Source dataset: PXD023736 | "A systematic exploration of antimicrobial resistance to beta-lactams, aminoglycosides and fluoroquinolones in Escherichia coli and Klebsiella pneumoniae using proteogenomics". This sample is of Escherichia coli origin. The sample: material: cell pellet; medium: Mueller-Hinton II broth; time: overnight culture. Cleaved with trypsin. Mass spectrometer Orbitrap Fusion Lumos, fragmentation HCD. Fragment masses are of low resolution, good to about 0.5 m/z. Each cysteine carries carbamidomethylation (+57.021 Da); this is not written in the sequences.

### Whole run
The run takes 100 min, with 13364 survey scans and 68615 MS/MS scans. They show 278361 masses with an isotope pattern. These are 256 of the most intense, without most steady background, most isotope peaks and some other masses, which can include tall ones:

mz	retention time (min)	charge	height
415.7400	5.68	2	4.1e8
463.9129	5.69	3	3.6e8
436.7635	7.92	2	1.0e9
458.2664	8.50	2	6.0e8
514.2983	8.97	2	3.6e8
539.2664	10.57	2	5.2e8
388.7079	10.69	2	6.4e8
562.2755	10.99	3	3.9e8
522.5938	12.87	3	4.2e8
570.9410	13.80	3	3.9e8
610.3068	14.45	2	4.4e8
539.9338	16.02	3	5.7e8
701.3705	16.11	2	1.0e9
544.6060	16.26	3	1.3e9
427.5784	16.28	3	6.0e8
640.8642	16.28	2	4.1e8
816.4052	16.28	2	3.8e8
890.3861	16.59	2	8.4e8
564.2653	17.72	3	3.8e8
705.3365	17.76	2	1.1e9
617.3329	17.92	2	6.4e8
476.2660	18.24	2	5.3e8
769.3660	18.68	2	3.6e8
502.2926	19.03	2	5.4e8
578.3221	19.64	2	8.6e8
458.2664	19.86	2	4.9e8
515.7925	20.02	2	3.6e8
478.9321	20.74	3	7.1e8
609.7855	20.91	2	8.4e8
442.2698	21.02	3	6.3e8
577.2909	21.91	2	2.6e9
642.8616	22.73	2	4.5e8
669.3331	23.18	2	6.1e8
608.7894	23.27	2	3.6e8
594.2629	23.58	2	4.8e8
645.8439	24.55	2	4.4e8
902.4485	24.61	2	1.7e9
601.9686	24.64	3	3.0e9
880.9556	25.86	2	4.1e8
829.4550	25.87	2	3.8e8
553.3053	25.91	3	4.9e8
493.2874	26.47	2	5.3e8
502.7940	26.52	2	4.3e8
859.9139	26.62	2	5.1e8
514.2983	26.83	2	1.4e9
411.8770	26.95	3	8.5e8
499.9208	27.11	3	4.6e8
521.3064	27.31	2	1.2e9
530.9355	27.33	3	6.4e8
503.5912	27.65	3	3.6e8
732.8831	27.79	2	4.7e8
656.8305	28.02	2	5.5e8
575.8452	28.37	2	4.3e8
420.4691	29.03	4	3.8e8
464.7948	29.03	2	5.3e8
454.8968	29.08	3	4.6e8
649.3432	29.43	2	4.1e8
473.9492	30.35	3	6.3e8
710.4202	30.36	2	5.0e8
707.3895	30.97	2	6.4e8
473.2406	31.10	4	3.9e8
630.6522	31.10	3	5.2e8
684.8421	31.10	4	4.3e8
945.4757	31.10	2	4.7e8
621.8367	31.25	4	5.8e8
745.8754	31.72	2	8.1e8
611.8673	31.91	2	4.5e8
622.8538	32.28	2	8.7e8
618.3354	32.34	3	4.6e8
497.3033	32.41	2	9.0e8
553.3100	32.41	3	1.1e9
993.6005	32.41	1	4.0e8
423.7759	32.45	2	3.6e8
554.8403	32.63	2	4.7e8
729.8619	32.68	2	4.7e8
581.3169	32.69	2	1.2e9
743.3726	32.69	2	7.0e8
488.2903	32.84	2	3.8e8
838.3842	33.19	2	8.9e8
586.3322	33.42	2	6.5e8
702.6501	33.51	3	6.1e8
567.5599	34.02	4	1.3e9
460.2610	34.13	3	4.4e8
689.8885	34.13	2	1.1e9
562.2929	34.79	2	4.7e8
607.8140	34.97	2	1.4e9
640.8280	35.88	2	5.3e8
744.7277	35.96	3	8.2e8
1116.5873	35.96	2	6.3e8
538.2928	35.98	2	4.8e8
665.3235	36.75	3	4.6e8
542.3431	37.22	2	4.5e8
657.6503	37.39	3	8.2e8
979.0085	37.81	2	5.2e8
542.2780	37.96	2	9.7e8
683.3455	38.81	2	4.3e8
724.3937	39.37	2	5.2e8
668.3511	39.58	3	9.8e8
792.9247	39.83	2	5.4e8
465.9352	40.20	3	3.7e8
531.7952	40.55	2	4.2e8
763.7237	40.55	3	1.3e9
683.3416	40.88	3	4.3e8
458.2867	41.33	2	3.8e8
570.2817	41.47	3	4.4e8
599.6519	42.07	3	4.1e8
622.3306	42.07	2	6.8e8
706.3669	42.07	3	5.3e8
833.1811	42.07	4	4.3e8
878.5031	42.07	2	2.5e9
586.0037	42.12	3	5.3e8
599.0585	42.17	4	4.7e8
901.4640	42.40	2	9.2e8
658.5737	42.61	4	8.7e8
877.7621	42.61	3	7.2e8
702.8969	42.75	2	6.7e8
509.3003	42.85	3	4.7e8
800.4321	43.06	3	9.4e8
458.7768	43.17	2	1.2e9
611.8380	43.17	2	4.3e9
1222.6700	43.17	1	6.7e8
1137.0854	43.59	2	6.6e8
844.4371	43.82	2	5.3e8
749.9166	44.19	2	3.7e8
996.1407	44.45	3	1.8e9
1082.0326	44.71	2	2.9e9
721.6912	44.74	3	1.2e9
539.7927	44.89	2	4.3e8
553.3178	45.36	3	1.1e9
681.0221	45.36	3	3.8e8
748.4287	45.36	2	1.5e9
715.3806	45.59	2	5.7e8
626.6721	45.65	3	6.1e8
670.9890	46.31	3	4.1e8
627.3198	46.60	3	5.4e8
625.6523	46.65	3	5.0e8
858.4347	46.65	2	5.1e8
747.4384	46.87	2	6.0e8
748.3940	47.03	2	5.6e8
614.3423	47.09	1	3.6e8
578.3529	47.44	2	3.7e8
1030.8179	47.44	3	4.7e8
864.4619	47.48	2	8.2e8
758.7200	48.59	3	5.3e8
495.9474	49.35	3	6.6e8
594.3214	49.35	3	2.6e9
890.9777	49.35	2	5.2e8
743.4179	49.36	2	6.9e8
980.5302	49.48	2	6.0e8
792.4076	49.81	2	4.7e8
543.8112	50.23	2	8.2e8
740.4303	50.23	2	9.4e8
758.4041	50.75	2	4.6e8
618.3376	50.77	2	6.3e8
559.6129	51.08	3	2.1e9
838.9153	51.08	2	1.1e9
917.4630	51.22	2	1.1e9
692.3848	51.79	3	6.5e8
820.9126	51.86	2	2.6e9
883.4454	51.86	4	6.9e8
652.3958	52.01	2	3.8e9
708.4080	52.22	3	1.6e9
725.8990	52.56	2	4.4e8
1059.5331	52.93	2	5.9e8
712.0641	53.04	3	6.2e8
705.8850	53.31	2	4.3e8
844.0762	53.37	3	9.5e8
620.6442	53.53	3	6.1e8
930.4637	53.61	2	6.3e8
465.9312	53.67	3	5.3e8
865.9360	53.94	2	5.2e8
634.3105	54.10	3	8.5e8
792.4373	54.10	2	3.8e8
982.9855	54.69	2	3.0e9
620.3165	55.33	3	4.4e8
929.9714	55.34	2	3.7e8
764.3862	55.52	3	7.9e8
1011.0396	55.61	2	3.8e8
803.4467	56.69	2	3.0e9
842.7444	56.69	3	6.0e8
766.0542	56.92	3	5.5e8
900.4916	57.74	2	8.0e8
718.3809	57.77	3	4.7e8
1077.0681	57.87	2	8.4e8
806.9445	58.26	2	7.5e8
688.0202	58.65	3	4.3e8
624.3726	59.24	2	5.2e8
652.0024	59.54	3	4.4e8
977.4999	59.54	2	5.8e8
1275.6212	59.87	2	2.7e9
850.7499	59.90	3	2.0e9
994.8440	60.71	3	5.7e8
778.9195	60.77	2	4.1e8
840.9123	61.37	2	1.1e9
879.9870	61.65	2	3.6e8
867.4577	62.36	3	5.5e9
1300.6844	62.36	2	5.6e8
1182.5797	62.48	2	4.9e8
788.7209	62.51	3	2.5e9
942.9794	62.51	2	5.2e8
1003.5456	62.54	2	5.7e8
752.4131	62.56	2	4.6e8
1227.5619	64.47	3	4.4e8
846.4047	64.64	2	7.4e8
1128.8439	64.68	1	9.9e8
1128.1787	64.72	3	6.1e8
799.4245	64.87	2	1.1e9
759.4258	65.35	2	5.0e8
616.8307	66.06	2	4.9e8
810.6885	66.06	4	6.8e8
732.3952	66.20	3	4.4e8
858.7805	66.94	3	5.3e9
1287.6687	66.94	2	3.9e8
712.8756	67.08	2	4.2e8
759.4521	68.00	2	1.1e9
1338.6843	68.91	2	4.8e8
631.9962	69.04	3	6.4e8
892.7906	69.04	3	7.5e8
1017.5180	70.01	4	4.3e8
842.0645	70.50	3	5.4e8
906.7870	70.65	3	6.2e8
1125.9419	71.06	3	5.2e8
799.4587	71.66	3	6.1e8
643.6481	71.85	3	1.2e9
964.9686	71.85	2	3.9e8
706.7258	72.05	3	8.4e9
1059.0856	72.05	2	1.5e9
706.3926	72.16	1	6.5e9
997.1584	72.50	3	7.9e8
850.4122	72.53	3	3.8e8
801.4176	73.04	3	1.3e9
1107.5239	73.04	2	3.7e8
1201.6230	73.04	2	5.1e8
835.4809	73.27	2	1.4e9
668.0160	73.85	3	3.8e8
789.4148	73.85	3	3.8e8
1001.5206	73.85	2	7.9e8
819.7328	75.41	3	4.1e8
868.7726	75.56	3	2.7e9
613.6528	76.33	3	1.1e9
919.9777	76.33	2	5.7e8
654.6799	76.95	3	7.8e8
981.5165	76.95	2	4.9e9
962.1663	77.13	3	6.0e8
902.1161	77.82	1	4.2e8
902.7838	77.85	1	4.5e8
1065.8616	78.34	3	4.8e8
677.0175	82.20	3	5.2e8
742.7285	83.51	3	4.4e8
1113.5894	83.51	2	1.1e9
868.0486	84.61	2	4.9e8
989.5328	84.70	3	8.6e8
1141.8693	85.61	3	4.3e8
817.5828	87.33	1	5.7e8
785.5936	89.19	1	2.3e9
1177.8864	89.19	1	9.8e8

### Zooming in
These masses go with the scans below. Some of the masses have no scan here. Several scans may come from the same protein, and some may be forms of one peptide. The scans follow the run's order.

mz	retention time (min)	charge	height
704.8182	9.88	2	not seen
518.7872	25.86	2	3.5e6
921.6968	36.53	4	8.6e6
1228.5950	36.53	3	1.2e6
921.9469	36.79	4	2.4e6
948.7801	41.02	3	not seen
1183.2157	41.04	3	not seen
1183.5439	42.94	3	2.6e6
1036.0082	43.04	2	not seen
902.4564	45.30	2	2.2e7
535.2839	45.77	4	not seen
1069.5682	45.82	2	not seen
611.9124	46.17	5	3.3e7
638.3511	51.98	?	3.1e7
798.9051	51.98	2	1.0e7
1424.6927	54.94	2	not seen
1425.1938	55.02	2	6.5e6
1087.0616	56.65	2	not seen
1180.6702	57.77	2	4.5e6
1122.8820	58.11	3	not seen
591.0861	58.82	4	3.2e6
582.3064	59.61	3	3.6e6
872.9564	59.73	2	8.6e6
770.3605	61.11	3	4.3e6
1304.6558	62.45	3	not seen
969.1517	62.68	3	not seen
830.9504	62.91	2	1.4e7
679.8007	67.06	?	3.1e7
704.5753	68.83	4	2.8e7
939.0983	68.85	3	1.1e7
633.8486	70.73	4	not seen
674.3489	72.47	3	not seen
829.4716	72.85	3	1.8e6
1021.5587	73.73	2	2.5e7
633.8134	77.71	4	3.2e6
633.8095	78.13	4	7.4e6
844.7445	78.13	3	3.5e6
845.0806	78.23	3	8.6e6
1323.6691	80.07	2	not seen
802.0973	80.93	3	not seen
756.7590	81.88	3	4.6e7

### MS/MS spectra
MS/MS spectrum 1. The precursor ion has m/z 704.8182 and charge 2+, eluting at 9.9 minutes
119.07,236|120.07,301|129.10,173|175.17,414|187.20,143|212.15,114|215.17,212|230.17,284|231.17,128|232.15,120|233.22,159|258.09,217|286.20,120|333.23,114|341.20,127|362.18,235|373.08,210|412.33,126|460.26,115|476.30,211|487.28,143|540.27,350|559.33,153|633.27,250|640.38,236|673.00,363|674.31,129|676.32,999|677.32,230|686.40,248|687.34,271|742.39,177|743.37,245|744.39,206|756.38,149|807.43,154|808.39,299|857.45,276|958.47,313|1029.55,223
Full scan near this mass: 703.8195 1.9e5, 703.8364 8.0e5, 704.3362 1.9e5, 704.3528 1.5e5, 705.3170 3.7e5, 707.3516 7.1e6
Proposed sequence: MTFATTTDGNHGR (secure, 99%)
Peak labels: 175.17: y1, 232.15: y2, 540.27: y5, 756.38: y7, 857.45: y8, 958.47: y9, 1029.55: y10, 233.22: b2, 362.18: b3-H2O, 215.17: b2-H2O or y2-NH3, 120.07: F immonium

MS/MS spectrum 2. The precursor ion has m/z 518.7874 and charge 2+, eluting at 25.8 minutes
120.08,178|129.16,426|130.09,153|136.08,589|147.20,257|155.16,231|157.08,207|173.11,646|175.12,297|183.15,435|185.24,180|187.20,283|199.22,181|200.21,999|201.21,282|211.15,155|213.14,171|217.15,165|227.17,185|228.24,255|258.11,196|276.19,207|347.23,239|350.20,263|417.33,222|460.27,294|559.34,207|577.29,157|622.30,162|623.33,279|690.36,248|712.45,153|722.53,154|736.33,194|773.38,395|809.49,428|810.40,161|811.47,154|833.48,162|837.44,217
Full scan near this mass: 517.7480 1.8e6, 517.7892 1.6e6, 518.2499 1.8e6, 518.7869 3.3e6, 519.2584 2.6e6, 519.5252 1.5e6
Proposed sequence: NLSYVLAEK (secure, 99%)
Peak labels: 147.20: y1, 276.19: y2, 347.23: y3, 722.53: y6, 809.49: y7, 228.24: b2, 577.29: b5, 690.36: b6, 129.16: y1-H2O, 211.15: b2-NH3, 200.21: a2, 460.27: y4 or b4-H2O, 559.34: y5 or b5-H2O, 136.08: Y immonium, 810.40: y7 M+1

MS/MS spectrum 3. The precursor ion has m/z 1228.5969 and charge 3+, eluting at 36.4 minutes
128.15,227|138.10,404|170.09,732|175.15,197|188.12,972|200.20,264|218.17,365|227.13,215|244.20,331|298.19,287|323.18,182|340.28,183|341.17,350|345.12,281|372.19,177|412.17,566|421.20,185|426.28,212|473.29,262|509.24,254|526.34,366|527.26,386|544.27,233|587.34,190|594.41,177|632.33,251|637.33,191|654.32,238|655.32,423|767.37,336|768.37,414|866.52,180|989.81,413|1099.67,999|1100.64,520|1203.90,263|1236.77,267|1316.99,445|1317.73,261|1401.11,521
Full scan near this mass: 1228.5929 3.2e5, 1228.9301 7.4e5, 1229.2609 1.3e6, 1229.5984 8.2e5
Proposed sequence: QATGADQLVPAPEAGATQPAEFHCHPSNTINALNR (probable, 90%)
Peak labels: 175.15: y1, 473.29: y4, 587.34: y5, 1099.67: y10, 1236.77: y11, 989.81: y17^2+, 1203.90: y22^2+, 1316.99: y24^2+, 1401.11: y26^2+, 200.20: b2, 544.27: b6, 340.28: b4-H2O, 341.17: b4-NH3, 412.17: b5-NH3, 526.34: b6-H2O, 655.32: b7-NH3, 768.37: b8-NH3, 866.52: b9-H2O, 654.32: b7-H2O or y17-H2O^3+, 767.37: b8-H2O or y13^2+, 1100.64: y10 M+1

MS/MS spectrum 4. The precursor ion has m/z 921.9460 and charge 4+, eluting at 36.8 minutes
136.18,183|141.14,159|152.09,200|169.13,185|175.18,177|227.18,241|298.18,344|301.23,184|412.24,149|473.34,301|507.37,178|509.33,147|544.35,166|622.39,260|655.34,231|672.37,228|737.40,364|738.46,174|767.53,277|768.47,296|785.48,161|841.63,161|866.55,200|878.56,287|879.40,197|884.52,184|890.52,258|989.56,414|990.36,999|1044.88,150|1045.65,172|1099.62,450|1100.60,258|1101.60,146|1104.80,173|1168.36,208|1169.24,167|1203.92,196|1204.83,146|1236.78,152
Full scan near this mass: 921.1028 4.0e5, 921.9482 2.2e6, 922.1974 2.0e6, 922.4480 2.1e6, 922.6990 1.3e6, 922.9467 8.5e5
Proposed sequence: QATGADQLVPAPEAGATQPAEFHCHPSNTINALNR selected as M+1 (uncertain, 60%) or QATGADQLVPAPEAGATQ[Deamidated]PAEFHCHPSNTINALNR (outside chance, 15%) or QATGADQLVPAPEAGATQPAEFHCHPSNTIN[Deamidated]ALNR (outside chance, 5%)
Peak labels (top candidate): 175.18: y1, 473.34: y4, 1099.62: y10, 1236.78: y11, 989.56: y17^2+, 1168.36: y21^2+, 1203.92: y22^2+, 301.23: b3, 544.35: b6, 672.37: b7, 785.48: b8, 884.52: b9, 412.24: b5-NH3, 655.34: b7-NH3, 768.47: b8-NH3, 866.55: b9-H2O, 767.53: y13^2+ or b8-H2O, 1100.60: y10 M+1

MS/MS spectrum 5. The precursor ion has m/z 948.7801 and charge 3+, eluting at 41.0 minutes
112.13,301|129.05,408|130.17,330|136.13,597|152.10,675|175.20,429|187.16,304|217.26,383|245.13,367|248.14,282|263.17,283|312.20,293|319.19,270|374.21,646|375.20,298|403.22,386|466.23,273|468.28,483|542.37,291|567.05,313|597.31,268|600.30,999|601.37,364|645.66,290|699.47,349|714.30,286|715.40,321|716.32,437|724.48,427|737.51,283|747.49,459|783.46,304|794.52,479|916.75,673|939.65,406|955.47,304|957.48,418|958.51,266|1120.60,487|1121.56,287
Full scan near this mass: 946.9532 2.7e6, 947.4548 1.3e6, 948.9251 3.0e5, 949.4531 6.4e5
Proposed sequence: LTMQHAQQHGWEVVQDTAWEGYTK selected as M+1 (probable, 85%)
Peak labels: 248.14: y2, 468.28: y4, 597.31: y5, 783.46: y6, 955.47: y8, 567.05: b10^2+, 724.48: b12^2+, 129.05: y1-H2O, 187.16: a2, 136.13: Y immonium

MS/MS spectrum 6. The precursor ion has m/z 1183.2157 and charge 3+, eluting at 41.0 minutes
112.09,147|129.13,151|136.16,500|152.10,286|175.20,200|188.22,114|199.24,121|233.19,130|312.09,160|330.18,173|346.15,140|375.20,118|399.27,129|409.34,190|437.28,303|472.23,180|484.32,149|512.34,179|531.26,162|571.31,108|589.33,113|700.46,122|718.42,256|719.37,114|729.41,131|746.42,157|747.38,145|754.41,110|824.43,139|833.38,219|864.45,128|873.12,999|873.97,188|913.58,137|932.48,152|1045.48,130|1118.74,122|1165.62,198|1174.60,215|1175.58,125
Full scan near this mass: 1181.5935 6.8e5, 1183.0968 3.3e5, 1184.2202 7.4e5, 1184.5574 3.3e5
Proposed sequence: LFNHLENNQSQSNGGYPPYNVELVDENHYR (probable, 90%)
Peak labels: 175.20: y1, 589.33: y4, 718.42: y5, 833.38: y6, 932.48: y7, 1045.48: y8, 1174.60: y9, 824.43: y13^2+, 873.12: y14^2+, 375.20: b3, 188.22: b3^2+, 512.34: b4, 754.41: b6, 571.31: y4-H2O, 700.46: y5-H2O, 233.19: a2, 484.32: a4, 136.16: Y immonium, 719.37: y5 M+1, 1175.58: y9 M+1

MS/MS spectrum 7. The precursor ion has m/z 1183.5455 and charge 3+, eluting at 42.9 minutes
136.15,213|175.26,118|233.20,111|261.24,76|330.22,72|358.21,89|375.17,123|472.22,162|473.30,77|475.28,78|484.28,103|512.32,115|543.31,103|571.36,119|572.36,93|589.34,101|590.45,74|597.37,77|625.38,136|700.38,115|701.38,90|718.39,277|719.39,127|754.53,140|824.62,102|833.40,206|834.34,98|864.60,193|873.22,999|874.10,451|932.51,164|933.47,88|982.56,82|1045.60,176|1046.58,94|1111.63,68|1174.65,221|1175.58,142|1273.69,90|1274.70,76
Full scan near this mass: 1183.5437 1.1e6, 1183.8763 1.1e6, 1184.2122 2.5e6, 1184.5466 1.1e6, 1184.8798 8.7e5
Proposed sequence: LFNHLENNQSQSN[Deamidated]GGYPPYNVELVDENHYR (outside chance, 30%) or LFNHLENNQSQSNGGYPPYNVELVDENHYR selected as M+1 (outside chance, 20%) or LFNHLENNQSQSNGGYPPYN[Deamidated]VELVDENHYR (outside chance, 10%) or LFNHLENNQ[Deamidated]SQSNGGYPPYNVELVDENHYR (outside chance, 10%)
Peak labels (top candidate): 175.26: y1, 475.28: y3, 589.34: y4, 718.39: y5, 833.40: y6, 932.51: y7, 1045.60: y8, 1174.65: y9, 1273.69: y10, 824.62: y13^2+, 873.22: y14^2+, 261.24: b2, 375.17: b3, 512.32: b4, 625.38: b5, 754.53: b6, 982.56: b8, 571.36: y4-H2O, 700.38: y5-H2O, 358.21: b3-NH3, 233.20: a2, 484.28: a4, 597.37: a5, 136.15: Y immonium, 719.39: y5 M+1, 834.34: y6 M+1, 933.47: y7 M+1, 1046.58: y8 M+1, 1175.58: y9 M+1, 1274.70: y10 M+1

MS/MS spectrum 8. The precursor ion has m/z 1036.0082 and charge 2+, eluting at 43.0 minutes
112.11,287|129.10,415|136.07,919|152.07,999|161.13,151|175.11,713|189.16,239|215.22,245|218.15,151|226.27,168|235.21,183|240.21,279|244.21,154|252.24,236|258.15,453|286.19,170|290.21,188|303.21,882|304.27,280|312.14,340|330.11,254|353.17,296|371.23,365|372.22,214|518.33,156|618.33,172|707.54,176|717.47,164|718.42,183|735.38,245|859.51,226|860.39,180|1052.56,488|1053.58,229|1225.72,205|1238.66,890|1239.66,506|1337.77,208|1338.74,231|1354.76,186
Proposed sequence: GMLTTDVESYDKLSLDQR (probable, 90%)
Peak labels: 175.11: y1, 303.21: y2, 618.33: y5, 859.51: y7, 189.16: b2, 718.42: b7, 286.19: y2-NH3, 161.13: a2, 136.07: Y immonium

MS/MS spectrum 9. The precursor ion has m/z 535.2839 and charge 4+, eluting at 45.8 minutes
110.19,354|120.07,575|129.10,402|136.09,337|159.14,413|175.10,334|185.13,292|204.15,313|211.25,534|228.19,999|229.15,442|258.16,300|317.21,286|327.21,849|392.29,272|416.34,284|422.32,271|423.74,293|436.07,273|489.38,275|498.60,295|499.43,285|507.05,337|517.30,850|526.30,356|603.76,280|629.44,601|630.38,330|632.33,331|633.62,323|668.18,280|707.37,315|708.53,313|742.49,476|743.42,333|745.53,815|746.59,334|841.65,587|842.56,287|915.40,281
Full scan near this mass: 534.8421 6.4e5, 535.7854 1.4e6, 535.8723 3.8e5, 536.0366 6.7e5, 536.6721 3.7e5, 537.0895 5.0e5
Proposed sequence: EHIHIDGMPLHIIDTAGLR (probable, 90%)
Peak labels: 175.10: y1, 416.34: y4, 632.33: y6, 745.53: y7, 498.60: y9^2+, 603.76: y11^2+, 327.21: y3-H2O, 915.40: b8-H2O, 489.38: y9-H2O^2+ or a4, 517.30: y5 or b4, 110.19: H immonium, 746.59: y7 M+1

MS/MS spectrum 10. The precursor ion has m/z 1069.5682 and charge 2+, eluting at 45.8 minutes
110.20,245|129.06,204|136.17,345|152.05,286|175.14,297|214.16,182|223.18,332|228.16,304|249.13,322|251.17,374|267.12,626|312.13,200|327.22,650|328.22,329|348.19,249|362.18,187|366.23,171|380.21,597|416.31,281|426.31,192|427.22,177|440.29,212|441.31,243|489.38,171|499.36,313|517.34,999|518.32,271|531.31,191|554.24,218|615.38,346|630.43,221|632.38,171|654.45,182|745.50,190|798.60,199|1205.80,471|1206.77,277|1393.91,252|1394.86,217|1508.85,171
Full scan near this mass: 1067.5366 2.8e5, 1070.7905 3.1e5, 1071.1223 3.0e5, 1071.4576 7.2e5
The same neutral mass as scan 9, in a different charge state and at about the same time. The peaks in common include that scan's y1, y4 and y6.
Proposed sequence: EHIHIDGMPLHIIDTAGLR (secure, 98%)
Peak labels: 175.14: y1, 416.31: y4, 632.38: y6, 1205.80: y11, 1393.91: y13, 1508.85: y14, 267.12: b2, 380.21: b3, 630.43: b5, 327.22: y3-H2O, 615.38: y6-NH3, 249.13: b2-H2O, 362.18: b3-H2O, 489.38: a4 or y9-H2O^2+, 499.36: b4-H2O or y5-H2O, 517.34: y5 or b4, 745.50: y7 or b6, 110.20: H immonium, 1206.77: y11 M+1, 1394.86: y13 M+1

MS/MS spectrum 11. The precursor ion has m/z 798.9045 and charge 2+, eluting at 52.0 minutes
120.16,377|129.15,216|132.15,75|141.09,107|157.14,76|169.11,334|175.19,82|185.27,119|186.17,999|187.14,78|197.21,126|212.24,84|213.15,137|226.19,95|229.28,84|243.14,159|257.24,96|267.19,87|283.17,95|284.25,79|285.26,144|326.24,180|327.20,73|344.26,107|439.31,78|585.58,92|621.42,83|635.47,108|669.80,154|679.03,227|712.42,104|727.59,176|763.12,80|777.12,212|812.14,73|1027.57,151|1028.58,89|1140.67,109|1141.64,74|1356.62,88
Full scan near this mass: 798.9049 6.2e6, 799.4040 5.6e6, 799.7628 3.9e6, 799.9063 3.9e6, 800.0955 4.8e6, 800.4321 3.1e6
Proposed sequence: NQTLLSSFGTPFER (probable, 90%)
Peak labels: 175.19: y1, 1027.57: y9, 1140.67: y10, 243.14: b2, 344.26: b3, 157.14: y1-H2O, 226.19: b2-NH3, 326.24: b3-H2O, 439.31: b4-H2O, 727.59: b7-NH3, 120.16: F immonium, 1028.58: y9 M+1, 1141.64: y10 M+1

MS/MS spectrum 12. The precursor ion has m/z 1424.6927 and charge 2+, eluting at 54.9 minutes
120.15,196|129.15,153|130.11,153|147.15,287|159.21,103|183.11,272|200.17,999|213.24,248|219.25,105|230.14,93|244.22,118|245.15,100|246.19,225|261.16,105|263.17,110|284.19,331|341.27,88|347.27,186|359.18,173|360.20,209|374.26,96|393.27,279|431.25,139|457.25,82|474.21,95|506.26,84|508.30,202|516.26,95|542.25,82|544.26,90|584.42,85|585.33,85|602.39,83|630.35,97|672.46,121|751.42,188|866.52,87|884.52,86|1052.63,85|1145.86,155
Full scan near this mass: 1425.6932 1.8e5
Proposed sequence: AQFPDAPYIARPGNINAWDNEDFVK (probable, 90%)
Peak labels: 147.15: y1, 246.19: y2, 393.27: y3, 508.30: y4, 751.42: y6, 866.52: y7, 1145.86: y20^2+, 200.17: b2, 347.27: b3, 630.35: b6, 129.15: y1-H2O, 130.11: y1-NH3, 183.11: b2-NH3, 542.25: b5-NH3, 602.39: a6, 1052.63: y8 or y18-H2O^2+, 120.15: F immonium, 159.21: W immonium

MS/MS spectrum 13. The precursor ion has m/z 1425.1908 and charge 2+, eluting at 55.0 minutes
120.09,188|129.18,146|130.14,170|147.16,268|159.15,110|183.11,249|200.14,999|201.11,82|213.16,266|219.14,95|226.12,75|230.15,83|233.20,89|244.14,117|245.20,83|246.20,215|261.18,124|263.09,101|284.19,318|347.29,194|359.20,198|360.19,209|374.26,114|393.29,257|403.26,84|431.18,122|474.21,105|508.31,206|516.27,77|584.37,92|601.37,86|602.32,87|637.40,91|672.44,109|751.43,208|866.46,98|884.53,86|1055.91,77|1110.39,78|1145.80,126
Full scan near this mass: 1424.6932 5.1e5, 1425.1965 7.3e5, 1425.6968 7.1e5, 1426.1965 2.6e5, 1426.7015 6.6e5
Proposed sequence: AQFPDAPYIARPGNINAWDNEDFVK selected as M+1 (probable, 85%)
Peak labels: 147.16: y1, 246.20: y2, 393.29: y3, 508.31: y4, 637.40: y5, 751.43: y6, 866.46: y7, 1110.39: y19^2+, 1145.80: y20^2+, 200.14: b2, 347.29: b3, 129.18: y1-H2O, 130.14: y1-NH3, 183.11: b2-NH3, 602.32: a6, 120.09: F immonium, 159.15: W immonium

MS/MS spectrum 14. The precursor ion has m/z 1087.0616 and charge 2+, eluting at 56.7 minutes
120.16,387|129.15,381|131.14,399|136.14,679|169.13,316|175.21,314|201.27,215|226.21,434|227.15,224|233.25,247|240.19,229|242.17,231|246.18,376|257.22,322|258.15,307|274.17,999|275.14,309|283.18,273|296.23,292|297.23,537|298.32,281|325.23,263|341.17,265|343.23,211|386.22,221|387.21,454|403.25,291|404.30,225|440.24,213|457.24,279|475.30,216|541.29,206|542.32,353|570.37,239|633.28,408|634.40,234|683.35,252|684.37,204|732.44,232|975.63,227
Proposed sequence: ICLEPQACLLAATVGTAEQK (probable, 90%)
Peak labels: 475.30: y4, 633.28: y6, 732.44: y7, 975.63: y10, 274.17: b2, 387.21: b3, 129.15: y1-H2O, 257.22: y2-H2O, 386.22: y3-H2O, 457.24: y4-H2O, 246.18: a2

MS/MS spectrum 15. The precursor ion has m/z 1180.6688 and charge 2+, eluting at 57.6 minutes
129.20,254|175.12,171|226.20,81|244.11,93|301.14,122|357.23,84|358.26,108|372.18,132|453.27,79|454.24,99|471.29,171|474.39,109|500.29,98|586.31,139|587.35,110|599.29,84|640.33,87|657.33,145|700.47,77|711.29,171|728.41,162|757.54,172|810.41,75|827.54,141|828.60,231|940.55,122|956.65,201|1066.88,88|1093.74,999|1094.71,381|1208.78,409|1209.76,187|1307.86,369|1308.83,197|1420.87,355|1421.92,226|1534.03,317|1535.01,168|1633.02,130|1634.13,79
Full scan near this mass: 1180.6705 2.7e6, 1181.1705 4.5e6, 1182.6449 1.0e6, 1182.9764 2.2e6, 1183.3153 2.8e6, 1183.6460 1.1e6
Proposed sequence: LDKNDAAVLLVDHQAGLLSLVR (secure, 99%)
Peak labels: 175.12: y1, 474.39: y4, 757.54: y7, 828.60: y8, 956.65: y9, 1093.74: y10, 1208.78: y11, 1307.86: y12, 1420.87: y13, 1534.03: y14, 1633.02: y15, 1066.88: y20^2+, 357.23: b3, 471.29: b4, 586.31: b5, 657.33: b6, 728.41: b7, 827.54: b8, 940.55: b9, 453.27: b4-H2O, 454.24: b4-NH3, 640.33: b6-NH3, 810.41: b8-NH3, 711.29: b7-NH3 or y13^2+, 1094.71: y10 M+1, 1209.76: y11 M+1, 1308.83: y12 M+1, 1421.92: y13 M+1, 1535.01: y14 M+1, 1634.13: y15 M+1

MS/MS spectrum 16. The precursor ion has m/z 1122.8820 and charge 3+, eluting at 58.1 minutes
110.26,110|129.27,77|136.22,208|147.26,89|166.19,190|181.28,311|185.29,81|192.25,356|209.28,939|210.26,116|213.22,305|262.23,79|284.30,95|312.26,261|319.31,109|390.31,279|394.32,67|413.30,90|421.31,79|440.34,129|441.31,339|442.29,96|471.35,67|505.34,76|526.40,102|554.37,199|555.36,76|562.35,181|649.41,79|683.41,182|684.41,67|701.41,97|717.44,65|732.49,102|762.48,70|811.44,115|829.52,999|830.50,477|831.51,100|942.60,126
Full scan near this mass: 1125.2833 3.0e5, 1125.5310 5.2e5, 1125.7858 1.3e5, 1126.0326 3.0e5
Proposed sequence: AHPDVELYTASIDQGLNEHGYIIPGLGDAGDK selected as M+1 (probable, 85%)
Peak labels: 147.26: y1, 262.23: y2, 319.31: y3, 390.31: y4, 505.34: y5, 562.35: y6, 732.49: y8, 829.52: y9, 942.60: y10, 209.28: b2, 421.31: b4, 649.41: b6, 762.48: b7, 129.27: y1-H2O, 811.44: y9-H2O, 181.28: a2, 110.26: H immonium, 136.22: Y immonium, 830.50: y9 M+1

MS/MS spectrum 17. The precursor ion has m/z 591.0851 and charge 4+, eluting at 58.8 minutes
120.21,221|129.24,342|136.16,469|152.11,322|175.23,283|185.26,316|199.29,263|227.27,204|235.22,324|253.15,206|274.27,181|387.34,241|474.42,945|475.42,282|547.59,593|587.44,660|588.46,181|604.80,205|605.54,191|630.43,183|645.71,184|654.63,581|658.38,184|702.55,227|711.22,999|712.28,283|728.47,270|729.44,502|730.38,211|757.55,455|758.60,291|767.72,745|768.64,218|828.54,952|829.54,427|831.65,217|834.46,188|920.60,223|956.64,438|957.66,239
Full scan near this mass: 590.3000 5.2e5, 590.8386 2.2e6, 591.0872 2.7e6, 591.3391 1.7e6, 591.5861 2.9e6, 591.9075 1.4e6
Against scan 15, the neutral mass is about 0.99 Da heavier. Recurring here: that scan's y1, y4, y7 and y9.
Proposed sequence: LDKN[Deamidated]DAAVLLVDHQAGLLSLVR (probable, 85%)
Peak labels: 175.23: y1, 274.27: y2, 387.34: y3, 474.42: y4, 587.44: y5, 757.55: y7, 956.64: y9, 547.59: y10^2+, 604.80: y11^2+, 654.63: y12^2+, 711.22: y13^2+, 658.38: b6, 729.44: b7, 831.65: b16^2+, 630.43: a6 or b18^3+, 767.72: y14^2+ or b14^2+, 828.54: y8 or b8, 475.42: y4 M+1, 588.46: y5 M+1, 730.38: b7 M+1, 758.60: y7 M+1, 957.66: y9 M+1

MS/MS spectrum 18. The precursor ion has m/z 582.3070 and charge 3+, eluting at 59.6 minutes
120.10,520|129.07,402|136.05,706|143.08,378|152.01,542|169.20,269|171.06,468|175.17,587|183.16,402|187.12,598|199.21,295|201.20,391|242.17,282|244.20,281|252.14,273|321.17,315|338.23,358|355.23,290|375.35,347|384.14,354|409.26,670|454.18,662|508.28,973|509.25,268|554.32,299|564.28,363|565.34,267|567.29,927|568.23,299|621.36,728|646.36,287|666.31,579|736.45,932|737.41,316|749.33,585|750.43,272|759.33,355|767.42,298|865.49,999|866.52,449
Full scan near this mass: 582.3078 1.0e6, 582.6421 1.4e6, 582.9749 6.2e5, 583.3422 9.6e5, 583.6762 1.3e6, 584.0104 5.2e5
Proposed sequence: HNMALVTIEDLVAYR (secure, 99%)
Peak labels: 175.17: y1, 338.23: y2, 409.26: y3, 508.28: y4, 621.36: y5, 736.45: y6, 865.49: y7, 646.36: y11^2+, 252.14: b2, 454.18: b4, 567.29: b5, 666.31: b6, 767.42: b7, 384.14: b7^2+, 355.23: a3, 136.05: Y immonium, 509.25: y4 M+1, 568.23: b5 M+1, 737.41: y6 M+1, 866.52: y7 M+1

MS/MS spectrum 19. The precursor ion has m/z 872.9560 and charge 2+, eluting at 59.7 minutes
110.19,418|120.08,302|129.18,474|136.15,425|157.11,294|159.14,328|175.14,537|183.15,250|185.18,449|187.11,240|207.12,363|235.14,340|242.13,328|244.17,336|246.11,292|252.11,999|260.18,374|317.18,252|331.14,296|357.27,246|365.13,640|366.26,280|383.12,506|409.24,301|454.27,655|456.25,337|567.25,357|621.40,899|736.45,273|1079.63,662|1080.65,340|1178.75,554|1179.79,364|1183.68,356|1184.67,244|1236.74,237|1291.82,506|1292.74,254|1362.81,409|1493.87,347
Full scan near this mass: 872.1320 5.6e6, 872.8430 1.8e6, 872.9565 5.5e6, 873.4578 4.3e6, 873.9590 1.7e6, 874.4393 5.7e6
The same neutral mass as scan 18, at another charge and at about the same time. Recurring here: that scan's b2, b4, b5, y1, y3, y5 and y6.
Proposed sequence: HNMALVTIEDLVAYR (secure, 99%)
Peak labels: 175.14: y1, 409.24: y3, 621.40: y5, 736.45: y6, 1079.63: y9, 1178.75: y10, 1291.82: y11, 1362.81: y12, 1493.87: y13, 252.11: b2, 383.12: b3, 454.27: b4, 567.25: b5, 157.11: y1-H2O, 235.14: b2-NH3, 365.13: b3-H2O, 136.15: Y immonium, 1080.65: y9 M+1, 1179.79: y10 M+1, 1292.74: y11 M+1

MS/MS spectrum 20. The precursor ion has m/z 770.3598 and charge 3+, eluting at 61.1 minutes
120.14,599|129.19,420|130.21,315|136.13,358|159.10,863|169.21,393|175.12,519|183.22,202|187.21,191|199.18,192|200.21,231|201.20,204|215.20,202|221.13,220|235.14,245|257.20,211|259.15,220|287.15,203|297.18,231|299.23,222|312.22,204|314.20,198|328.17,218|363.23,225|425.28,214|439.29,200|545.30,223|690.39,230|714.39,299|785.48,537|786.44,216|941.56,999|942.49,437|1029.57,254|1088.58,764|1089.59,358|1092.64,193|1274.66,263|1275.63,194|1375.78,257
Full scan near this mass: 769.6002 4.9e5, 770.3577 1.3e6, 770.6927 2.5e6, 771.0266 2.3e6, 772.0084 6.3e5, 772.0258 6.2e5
Proposed sequence: M[Oxidation]SQAGAQLMTWFGVACELHR (probable, 95%)
Peak labels: 175.12: y1, 312.22: y2, 425.28: y3, 714.39: y5, 785.48: y6, 941.56: y8, 1088.58: y9, 1274.66: y10, 1375.78: y11, 235.14: b2, 363.23: b3, 690.39: b7, 545.30: b6-NH3, 120.14: F immonium, 159.10: W immonium, 942.49: y8 M+1, 1089.59: y9 M+1, 1275.63: y10 M+1

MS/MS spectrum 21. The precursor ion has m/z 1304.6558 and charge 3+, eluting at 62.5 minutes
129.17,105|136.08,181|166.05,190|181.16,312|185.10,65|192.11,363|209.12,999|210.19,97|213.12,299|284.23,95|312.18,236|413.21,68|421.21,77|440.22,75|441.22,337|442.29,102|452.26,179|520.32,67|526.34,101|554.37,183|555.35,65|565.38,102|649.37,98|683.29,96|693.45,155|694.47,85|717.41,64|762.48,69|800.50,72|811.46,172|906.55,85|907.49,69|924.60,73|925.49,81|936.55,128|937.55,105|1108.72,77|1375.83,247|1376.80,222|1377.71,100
Proposed sequence: AHPDVELYTASIDQGLNEHGYIIPGLGDAGDKIFGTK (probable, 90%)
Peak labels: 452.26: y4, 565.38: y5, 693.45: y6, 936.55: y9, 526.34: y10^2+, 1108.72: y11, 1375.83: y14, 209.12: b2, 421.21: b4, 520.32: b5, 649.37: b6, 762.48: b7, 925.49: b8, 129.17: y1-H2O, 192.11: b2-NH3, 181.16: a2, 136.08: Y immonium, 694.47: y6 M+1, 1376.80: y14 M+1

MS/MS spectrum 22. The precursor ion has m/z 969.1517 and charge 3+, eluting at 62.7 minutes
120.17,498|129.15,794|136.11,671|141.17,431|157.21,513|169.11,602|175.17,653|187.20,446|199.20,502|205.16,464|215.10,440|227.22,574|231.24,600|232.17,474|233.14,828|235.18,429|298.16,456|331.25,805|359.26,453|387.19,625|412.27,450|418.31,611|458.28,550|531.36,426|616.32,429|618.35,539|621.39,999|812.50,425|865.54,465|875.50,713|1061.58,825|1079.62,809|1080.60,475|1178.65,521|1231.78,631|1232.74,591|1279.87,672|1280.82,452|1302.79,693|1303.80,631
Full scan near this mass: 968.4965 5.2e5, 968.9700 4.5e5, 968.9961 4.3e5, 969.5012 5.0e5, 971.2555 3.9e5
Proposed sequence: APECIEFANKHNMALVTIEDLVAYR selected as M+1 (favoured, 80%)
Peak labels: 175.17: y1, 205.16: y3^2+, 621.39: y5, 865.54: y7, 1079.62: y9, 1178.65: y10, 169.11: b2, 298.16: b3, 458.28: b4, 141.17: a2, 120.17: F immonium, 136.11: Y immonium, 1080.60: y9 M+1

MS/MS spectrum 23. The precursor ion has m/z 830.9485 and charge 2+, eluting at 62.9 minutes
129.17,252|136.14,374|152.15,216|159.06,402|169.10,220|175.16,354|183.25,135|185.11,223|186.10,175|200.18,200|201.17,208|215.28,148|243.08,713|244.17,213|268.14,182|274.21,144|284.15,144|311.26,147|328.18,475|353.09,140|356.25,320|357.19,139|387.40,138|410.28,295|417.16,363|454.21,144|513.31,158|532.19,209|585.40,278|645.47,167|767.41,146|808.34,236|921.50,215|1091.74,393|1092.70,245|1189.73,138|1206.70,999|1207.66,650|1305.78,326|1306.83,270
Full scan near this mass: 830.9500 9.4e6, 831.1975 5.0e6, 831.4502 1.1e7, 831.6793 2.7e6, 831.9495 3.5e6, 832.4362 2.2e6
Proposed sequence: GANLVN[Deamidated]GLLYIDLER (secure, 98%)
Peak labels: 175.16: y1, 417.16: y3, 532.19: y4, 645.47: y5, 808.34: y6, 921.50: y7, 1091.74: y9, 1206.70: y10, 1305.78: y11, 767.41: y13^2+, 129.17: b2, 243.08: b3, 356.25: b4, 1189.73: y10-NH3, 215.28: a3, 328.18: a4, 136.14: Y immonium, 1092.70: y9 M+1, 1207.66: y10 M+1, 1306.83: y11 M+1

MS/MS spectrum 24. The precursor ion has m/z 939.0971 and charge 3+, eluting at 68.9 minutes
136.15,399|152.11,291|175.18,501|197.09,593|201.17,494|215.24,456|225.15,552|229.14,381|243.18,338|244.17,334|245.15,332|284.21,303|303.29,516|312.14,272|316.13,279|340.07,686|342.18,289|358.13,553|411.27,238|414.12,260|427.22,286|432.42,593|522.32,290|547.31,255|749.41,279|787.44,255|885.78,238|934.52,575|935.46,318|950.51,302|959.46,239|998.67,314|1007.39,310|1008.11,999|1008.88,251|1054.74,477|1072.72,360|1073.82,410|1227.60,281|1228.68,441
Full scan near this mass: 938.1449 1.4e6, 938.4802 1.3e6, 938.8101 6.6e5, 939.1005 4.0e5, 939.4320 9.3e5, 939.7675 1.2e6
Proposed sequence: ELDISIMPFFEHEYDSLSDDEKR (secure, 99%)
Peak labels: 175.18: y1, 303.29: y2, 152.11: y2^2+, 432.42: y3, 547.31: y4, 749.41: y6, 1227.60: y10, 885.78: y14^2+, 1007.39: y16^2+, 243.18: b2, 358.13: b3, 225.15: b2-H2O, 215.24: a2, 136.15: Y immonium

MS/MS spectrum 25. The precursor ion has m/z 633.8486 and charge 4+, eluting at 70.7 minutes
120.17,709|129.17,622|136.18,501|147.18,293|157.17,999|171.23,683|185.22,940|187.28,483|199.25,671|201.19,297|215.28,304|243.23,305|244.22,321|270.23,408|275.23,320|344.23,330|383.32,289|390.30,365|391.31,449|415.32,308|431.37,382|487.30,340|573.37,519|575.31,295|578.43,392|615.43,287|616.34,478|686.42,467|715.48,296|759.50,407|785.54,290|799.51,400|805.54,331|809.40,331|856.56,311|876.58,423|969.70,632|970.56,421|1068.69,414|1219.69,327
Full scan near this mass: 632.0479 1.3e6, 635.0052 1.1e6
Proposed sequence: IAGYRPTPLCALDDLANLFGVKK (secure, 99%)
Peak labels: 147.18: y1, 275.23: y2, 431.37: y4, 578.43: y5, 805.54: y7, 876.58: y8, 1219.69: y11, 185.22: b2, 759.50: b7, 856.56: b8, 969.70: b9, 129.17: y1-H2O, 157.17: a2, 120.17: F immonium, 136.18: Y immonium, 970.56: b9 M+1

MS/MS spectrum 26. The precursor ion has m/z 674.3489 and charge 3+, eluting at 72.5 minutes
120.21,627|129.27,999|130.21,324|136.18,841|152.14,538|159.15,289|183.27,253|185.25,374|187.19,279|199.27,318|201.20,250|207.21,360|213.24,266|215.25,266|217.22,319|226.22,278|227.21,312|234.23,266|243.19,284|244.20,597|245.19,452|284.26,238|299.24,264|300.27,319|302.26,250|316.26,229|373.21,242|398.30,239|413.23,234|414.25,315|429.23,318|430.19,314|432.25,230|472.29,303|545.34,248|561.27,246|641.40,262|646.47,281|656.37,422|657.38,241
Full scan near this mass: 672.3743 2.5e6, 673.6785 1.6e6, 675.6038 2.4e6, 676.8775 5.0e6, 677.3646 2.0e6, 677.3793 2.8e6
Proposed sequence: no confident match

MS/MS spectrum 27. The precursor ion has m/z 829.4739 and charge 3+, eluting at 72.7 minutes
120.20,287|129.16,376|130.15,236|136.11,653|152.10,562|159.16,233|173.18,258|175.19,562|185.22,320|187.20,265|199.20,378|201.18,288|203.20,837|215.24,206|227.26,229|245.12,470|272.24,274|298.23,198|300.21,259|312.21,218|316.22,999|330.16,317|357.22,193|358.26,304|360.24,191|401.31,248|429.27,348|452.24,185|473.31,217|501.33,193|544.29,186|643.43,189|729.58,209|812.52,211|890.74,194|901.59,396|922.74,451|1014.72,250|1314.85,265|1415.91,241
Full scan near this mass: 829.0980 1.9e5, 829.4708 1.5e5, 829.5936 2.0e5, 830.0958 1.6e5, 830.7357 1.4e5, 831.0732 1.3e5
Proposed sequence: MALIVDPM[Oxidation]LATGGSVIATIDLLKK (probable, 90%)
Peak labels: 501.33: y4, 729.58: y6, 901.59: y8, 1014.72: y9, 1314.85: y13, 1415.91: y14, 922.74: y18^2+, 203.20: b2, 316.22: b3, 429.27: b4, 215.24: b4^2+, 643.43: b6, 129.16: y1-H2O, 812.52: y7-H2O, 298.23: b3-H2O, 175.19: a2, 401.31: a4

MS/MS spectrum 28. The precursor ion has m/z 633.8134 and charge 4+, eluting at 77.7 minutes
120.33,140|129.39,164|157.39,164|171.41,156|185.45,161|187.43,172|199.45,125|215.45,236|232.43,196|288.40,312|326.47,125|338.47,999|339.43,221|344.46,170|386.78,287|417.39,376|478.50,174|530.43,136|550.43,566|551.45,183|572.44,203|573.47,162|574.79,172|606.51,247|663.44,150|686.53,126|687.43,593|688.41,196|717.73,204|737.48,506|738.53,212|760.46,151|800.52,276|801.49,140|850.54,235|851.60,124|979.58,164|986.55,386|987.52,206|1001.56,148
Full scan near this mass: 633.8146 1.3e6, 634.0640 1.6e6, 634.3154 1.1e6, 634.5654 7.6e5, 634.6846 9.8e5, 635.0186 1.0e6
Proposed sequence: DWRNDIEGLATLFSNHIPDYR (secure, 99%)
Peak labels: 338.47: y2, 550.43: y4, 663.44: y5, 1001.56: y8, 717.73: y12^2+, 572.44: b4, 687.43: b5, 344.46: b5^2+, 986.55: b8, 800.52: y6 or b6, 120.33: F immonium, 551.45: y4 M+1, 688.41: b5 M+1, 987.52: b8 M+1

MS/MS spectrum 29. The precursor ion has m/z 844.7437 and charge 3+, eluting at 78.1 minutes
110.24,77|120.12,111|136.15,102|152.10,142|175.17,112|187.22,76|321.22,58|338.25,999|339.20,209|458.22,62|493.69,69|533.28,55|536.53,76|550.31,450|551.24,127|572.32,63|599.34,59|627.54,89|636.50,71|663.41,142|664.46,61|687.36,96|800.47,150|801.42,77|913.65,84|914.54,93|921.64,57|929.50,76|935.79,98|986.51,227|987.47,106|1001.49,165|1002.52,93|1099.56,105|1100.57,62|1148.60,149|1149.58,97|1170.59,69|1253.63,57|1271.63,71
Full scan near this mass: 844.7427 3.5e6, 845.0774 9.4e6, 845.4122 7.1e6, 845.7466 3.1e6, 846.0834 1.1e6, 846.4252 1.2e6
The same neutral mass as scan 28, at another charge and at about the same time. The peaks in common include that scan's b4, b5, b8, y2, y4, y5 and y8.
Proposed sequence: DWRNDIEGLATLFSNHIPDYR (secure, 99%)
Peak labels: 175.17: y1, 338.25: y2, 550.31: y4, 663.41: y5, 914.54: y7, 1001.49: y8, 1148.60: y9, 458.22: b3, 572.32: b4, 687.36: b5, 929.50: b7, 986.51: b8, 493.69: b8^2+, 1099.56: b9, 1170.59: b10, 1271.63: b11, 636.50: b11^2+, 935.79: b16^2+, 321.22: y2-NH3, 533.28: y4-NH3, 1253.63: b11-H2O, 627.54: b11-H2O^2+, 800.47: y6 or b6, 110.24: H immonium, 120.12: F immonium, 136.15: Y immonium, 551.24: y4 M+1, 664.46: y5 M+1, 987.47: b8 M+1, 1002.52: y8 M+1, 1100.57: b9 M+1, 1149.58: y9 M+1

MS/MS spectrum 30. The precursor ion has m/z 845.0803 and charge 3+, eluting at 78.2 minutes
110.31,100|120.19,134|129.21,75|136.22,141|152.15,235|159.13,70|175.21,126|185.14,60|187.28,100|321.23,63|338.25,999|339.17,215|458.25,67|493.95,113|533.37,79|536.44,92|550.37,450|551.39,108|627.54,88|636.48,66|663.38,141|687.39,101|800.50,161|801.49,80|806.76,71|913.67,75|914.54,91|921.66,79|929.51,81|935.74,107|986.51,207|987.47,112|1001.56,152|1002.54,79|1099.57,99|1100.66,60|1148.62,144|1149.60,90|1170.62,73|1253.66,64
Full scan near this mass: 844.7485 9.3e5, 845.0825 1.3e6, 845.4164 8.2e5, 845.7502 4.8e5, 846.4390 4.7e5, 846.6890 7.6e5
Proposed sequence: DWRNDIEGLATLFSNHIPDYR selected as M+1 (probable, 90%)
Peak labels: 175.21: y1, 338.25: y2, 550.37: y4, 663.38: y5, 800.50: y6, 914.54: y7, 1001.56: y8, 1148.62: y9, 806.76: y20^3+, 458.25: b3, 687.39: b5, 929.51: b7, 986.51: b8, 493.95: b8^2+, 1099.57: b9, 1170.62: b10, 636.48: b11^2+, 935.74: b16^2+, 321.23: y2-NH3, 533.37: y4-NH3, 1253.66: b11-H2O, 627.54: b11-H2O^2+, 110.31: H immonium, 120.19: F immonium, 136.22: Y immonium, 159.13: W immonium, 551.39: y4 M+1, 801.49: y6 M+1, 987.47: b8 M+1, 1002.54: y8 M+1, 1100.66: b9 M+1, 1149.60: y9 M+1

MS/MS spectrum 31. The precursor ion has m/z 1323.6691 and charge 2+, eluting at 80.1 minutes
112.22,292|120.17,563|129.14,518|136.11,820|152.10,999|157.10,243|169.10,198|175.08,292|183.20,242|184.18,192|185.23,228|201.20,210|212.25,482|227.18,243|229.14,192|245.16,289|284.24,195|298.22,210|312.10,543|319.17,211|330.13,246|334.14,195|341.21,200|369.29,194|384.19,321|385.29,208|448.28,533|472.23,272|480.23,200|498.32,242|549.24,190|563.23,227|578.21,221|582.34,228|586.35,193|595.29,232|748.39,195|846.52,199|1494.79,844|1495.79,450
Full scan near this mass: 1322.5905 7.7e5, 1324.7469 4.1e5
Proposed sequence: AIFPNPNGDLLPGMYVTALVDEGSR (probable, 90%)
Peak labels: 175.08: y1, 319.17: y3, 448.28: y4, 563.23: y5, 846.52: y8, 1494.79: y14, 185.23: b2, 245.16: y2-NH3, 157.10: y1-H2O or a2, 120.17: F immonium, 136.11: Y immonium, 1495.79: y14 M+1

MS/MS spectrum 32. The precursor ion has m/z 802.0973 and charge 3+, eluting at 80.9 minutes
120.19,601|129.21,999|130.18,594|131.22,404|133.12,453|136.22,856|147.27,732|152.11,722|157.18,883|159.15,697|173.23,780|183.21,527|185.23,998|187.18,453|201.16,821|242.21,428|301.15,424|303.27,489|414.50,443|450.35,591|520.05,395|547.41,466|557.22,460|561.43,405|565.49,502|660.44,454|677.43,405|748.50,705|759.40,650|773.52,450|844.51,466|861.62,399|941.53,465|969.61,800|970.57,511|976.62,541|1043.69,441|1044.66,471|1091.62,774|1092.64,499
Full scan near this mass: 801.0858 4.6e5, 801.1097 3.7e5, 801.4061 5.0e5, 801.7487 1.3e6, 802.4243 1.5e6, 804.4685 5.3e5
Relative to scan 25, this peptide measures about 128.10 Da lighter. The peaks in common include that scan's b2, b7, b9 and y1. Moved by the same mass: that scan's y4 to 303.27 (y3 here), y5 to 450.35 (y4 here), y7 to 677.43 (y6 here), y8 to 748.50 (y7 here), y11 to 1091.62 (y10 here).
Proposed sequence: IAGYRPTPLCALDDLANLFGVK (secure, 99%)
Peak labels: 147.27: y1, 303.27: y3, 450.35: y4, 677.43: y6, 748.50: y7, 861.62: y8, 976.62: y9, 1091.62: y10, 185.23: b2, 242.21: b3, 561.43: b5, 759.40: b7, 969.61: b9, 565.49: b10^2+, 129.21: y1-H2O, 157.18: a2, 120.19: F immonium, 136.22: Y immonium, 970.57: b9 M+1, 1092.64: y10 M+1

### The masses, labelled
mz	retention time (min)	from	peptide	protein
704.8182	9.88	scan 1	MTFATTTDGNHGR	ygeX
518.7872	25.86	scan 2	NLSYVLAEK	yieP
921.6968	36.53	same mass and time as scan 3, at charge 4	QATGADQLVPAPEAGATQPAEFHCHPSNTINALNR	pitA
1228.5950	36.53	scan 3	QATGADQLVPAPEAGATQPAEFHCHPSNTINALNR	pitA
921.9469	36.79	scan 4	QATGADQLVPAPEAGATQPAEFHCHPSNTINALNR selected as M+1 (uncertain)	pitA, if the peptide is right
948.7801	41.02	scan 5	LTMQHAQQHGWEVVQDTAWEGYTK selected as M+1	ygeX
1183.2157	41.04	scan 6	LFNHLENNQSQSNGGYPPYNVELVDENHYR	ibpA
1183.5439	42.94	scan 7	LFNHLENNQSQSN[Deamidated]GGYPPYNVELVDENHYR (only a guess)	ibpA, if the peptide is right
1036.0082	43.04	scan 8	GMLTTDVESYDKLSLDQR	pitA
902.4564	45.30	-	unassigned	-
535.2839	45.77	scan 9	EHIHIDGMPLHIIDTAGLR	mnmE
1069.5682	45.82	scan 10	EHIHIDGMPLHIIDTAGLR	mnmE
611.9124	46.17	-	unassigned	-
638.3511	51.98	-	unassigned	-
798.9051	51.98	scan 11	NQTLLSSFGTPFER	ribB
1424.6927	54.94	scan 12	AQFPDAPYIARPGNINAWDNEDFVK	a variant or close relative of ycaC
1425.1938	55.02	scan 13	AQFPDAPYIARPGNINAWDNEDFVK selected as M+1	a variant or close relative of ycaC
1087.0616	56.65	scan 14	ICLEPQACLLAATVGTAEQK	yieP
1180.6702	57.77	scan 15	LDKNDAAVLLVDHQAGLLSLVR	ycaC
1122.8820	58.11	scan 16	AHPDVELYTASIDQGLNEHGYIIPGLGDAGDK selected as M+1	upp
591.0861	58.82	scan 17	LDKN[Deamidated]DAAVLLVDHQAGLLSLVR	ycaC
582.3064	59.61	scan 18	HNMALVTIEDLVAYR	ribB
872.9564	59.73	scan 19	HNMALVTIEDLVAYR	ribB
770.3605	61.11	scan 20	M[Oxidation]SQAGAQLMTWFGVACELHR	a variant or close relative of ycaC
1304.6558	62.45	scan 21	AHPDVELYTASIDQGLNEHGYIIPGLGDAGDKIFGTK	upp
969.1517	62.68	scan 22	APECIEFANKHNMALVTIEDLVAYR selected as M+1 (uncertain)	ribB, if the peptide is right
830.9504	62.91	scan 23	GANLVN[Deamidated]GLLYIDLER	ibpA
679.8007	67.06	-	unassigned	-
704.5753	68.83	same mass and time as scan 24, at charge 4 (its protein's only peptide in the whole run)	ELDISIMPFFEHEYDSLSDDEKR	sdhE (rests on one peptide)
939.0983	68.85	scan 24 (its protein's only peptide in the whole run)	ELDISIMPFFEHEYDSLSDDEKR	sdhE (rests on one peptide)
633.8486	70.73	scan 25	IAGYRPTPLCALDDLANLFGVKK	ygeX
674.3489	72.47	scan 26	unassigned	-
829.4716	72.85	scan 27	MALIVDPM[Oxidation]LATGGSVIATIDLLKK	upp
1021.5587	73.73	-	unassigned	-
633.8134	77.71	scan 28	DWRNDIEGLATLFSNHIPDYR	ycaC
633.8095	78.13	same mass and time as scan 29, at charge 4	DWRNDIEGLATLFSNHIPDYR	ycaC
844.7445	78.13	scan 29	DWRNDIEGLATLFSNHIPDYR	ycaC
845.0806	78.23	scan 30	DWRNDIEGLATLFSNHIPDYR selected as M+1	ycaC
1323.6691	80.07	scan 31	AIFPNPNGDLLPGMYVTALVDEGSR	mdtE
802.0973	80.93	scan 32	IAGYRPTPLCALDDLANLFGVK	ygeX
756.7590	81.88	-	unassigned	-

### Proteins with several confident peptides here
- Scans 1, 5, 25 and 32: 4 peptides of Diaminopropionate ammonia-lyase (ygeX, P66901). These scans cover residues 39-61, 113-125 and 174-197 of its 398 residues.
- Scans 2 and 14: 2 peptides of Uncharacterized HTH-type transcriptional regulator YieP (yieP, P31475). These scans cover residues 13-21 and 112-131 of its 230 residues.
- Scans 3 and 8: 2 peptides of Low-affinity inorganic phosphate transporter PitA (pitA, P0AFJ9). These scans cover residues 283-317 and 320-337 of its 499 residues. Scan 4 may belong here too.
- Scans 6 and 23: 2 peptides of Small heat shock protein IbpA (ibpA, P0C055). These scans cover residues 19-48 and 109-123 of its 137 residues. Scan 7 may belong here too.
- Scans 11, 18 and 19: 2 peptides of 3,4-dihydroxy-2-butanone 4-phosphate synthase (ribB, P0A7J1). These scans cover residues 2-15 and 195-209 of its 217 residues. Scan 22 may belong here too.
- Scans 12, 13, 15, 17, 20, 28, 29 and 30: 4 peptides of Probable hydrolase YcaC (ycaC, P21367) or of its close relatives.
- Scans 16, 21 and 27: 3 peptides of Uracil phosphoribosyltransferase (upp, P0A8F2). These scans cover residues 125-148 and 172-208 of its 208 residues.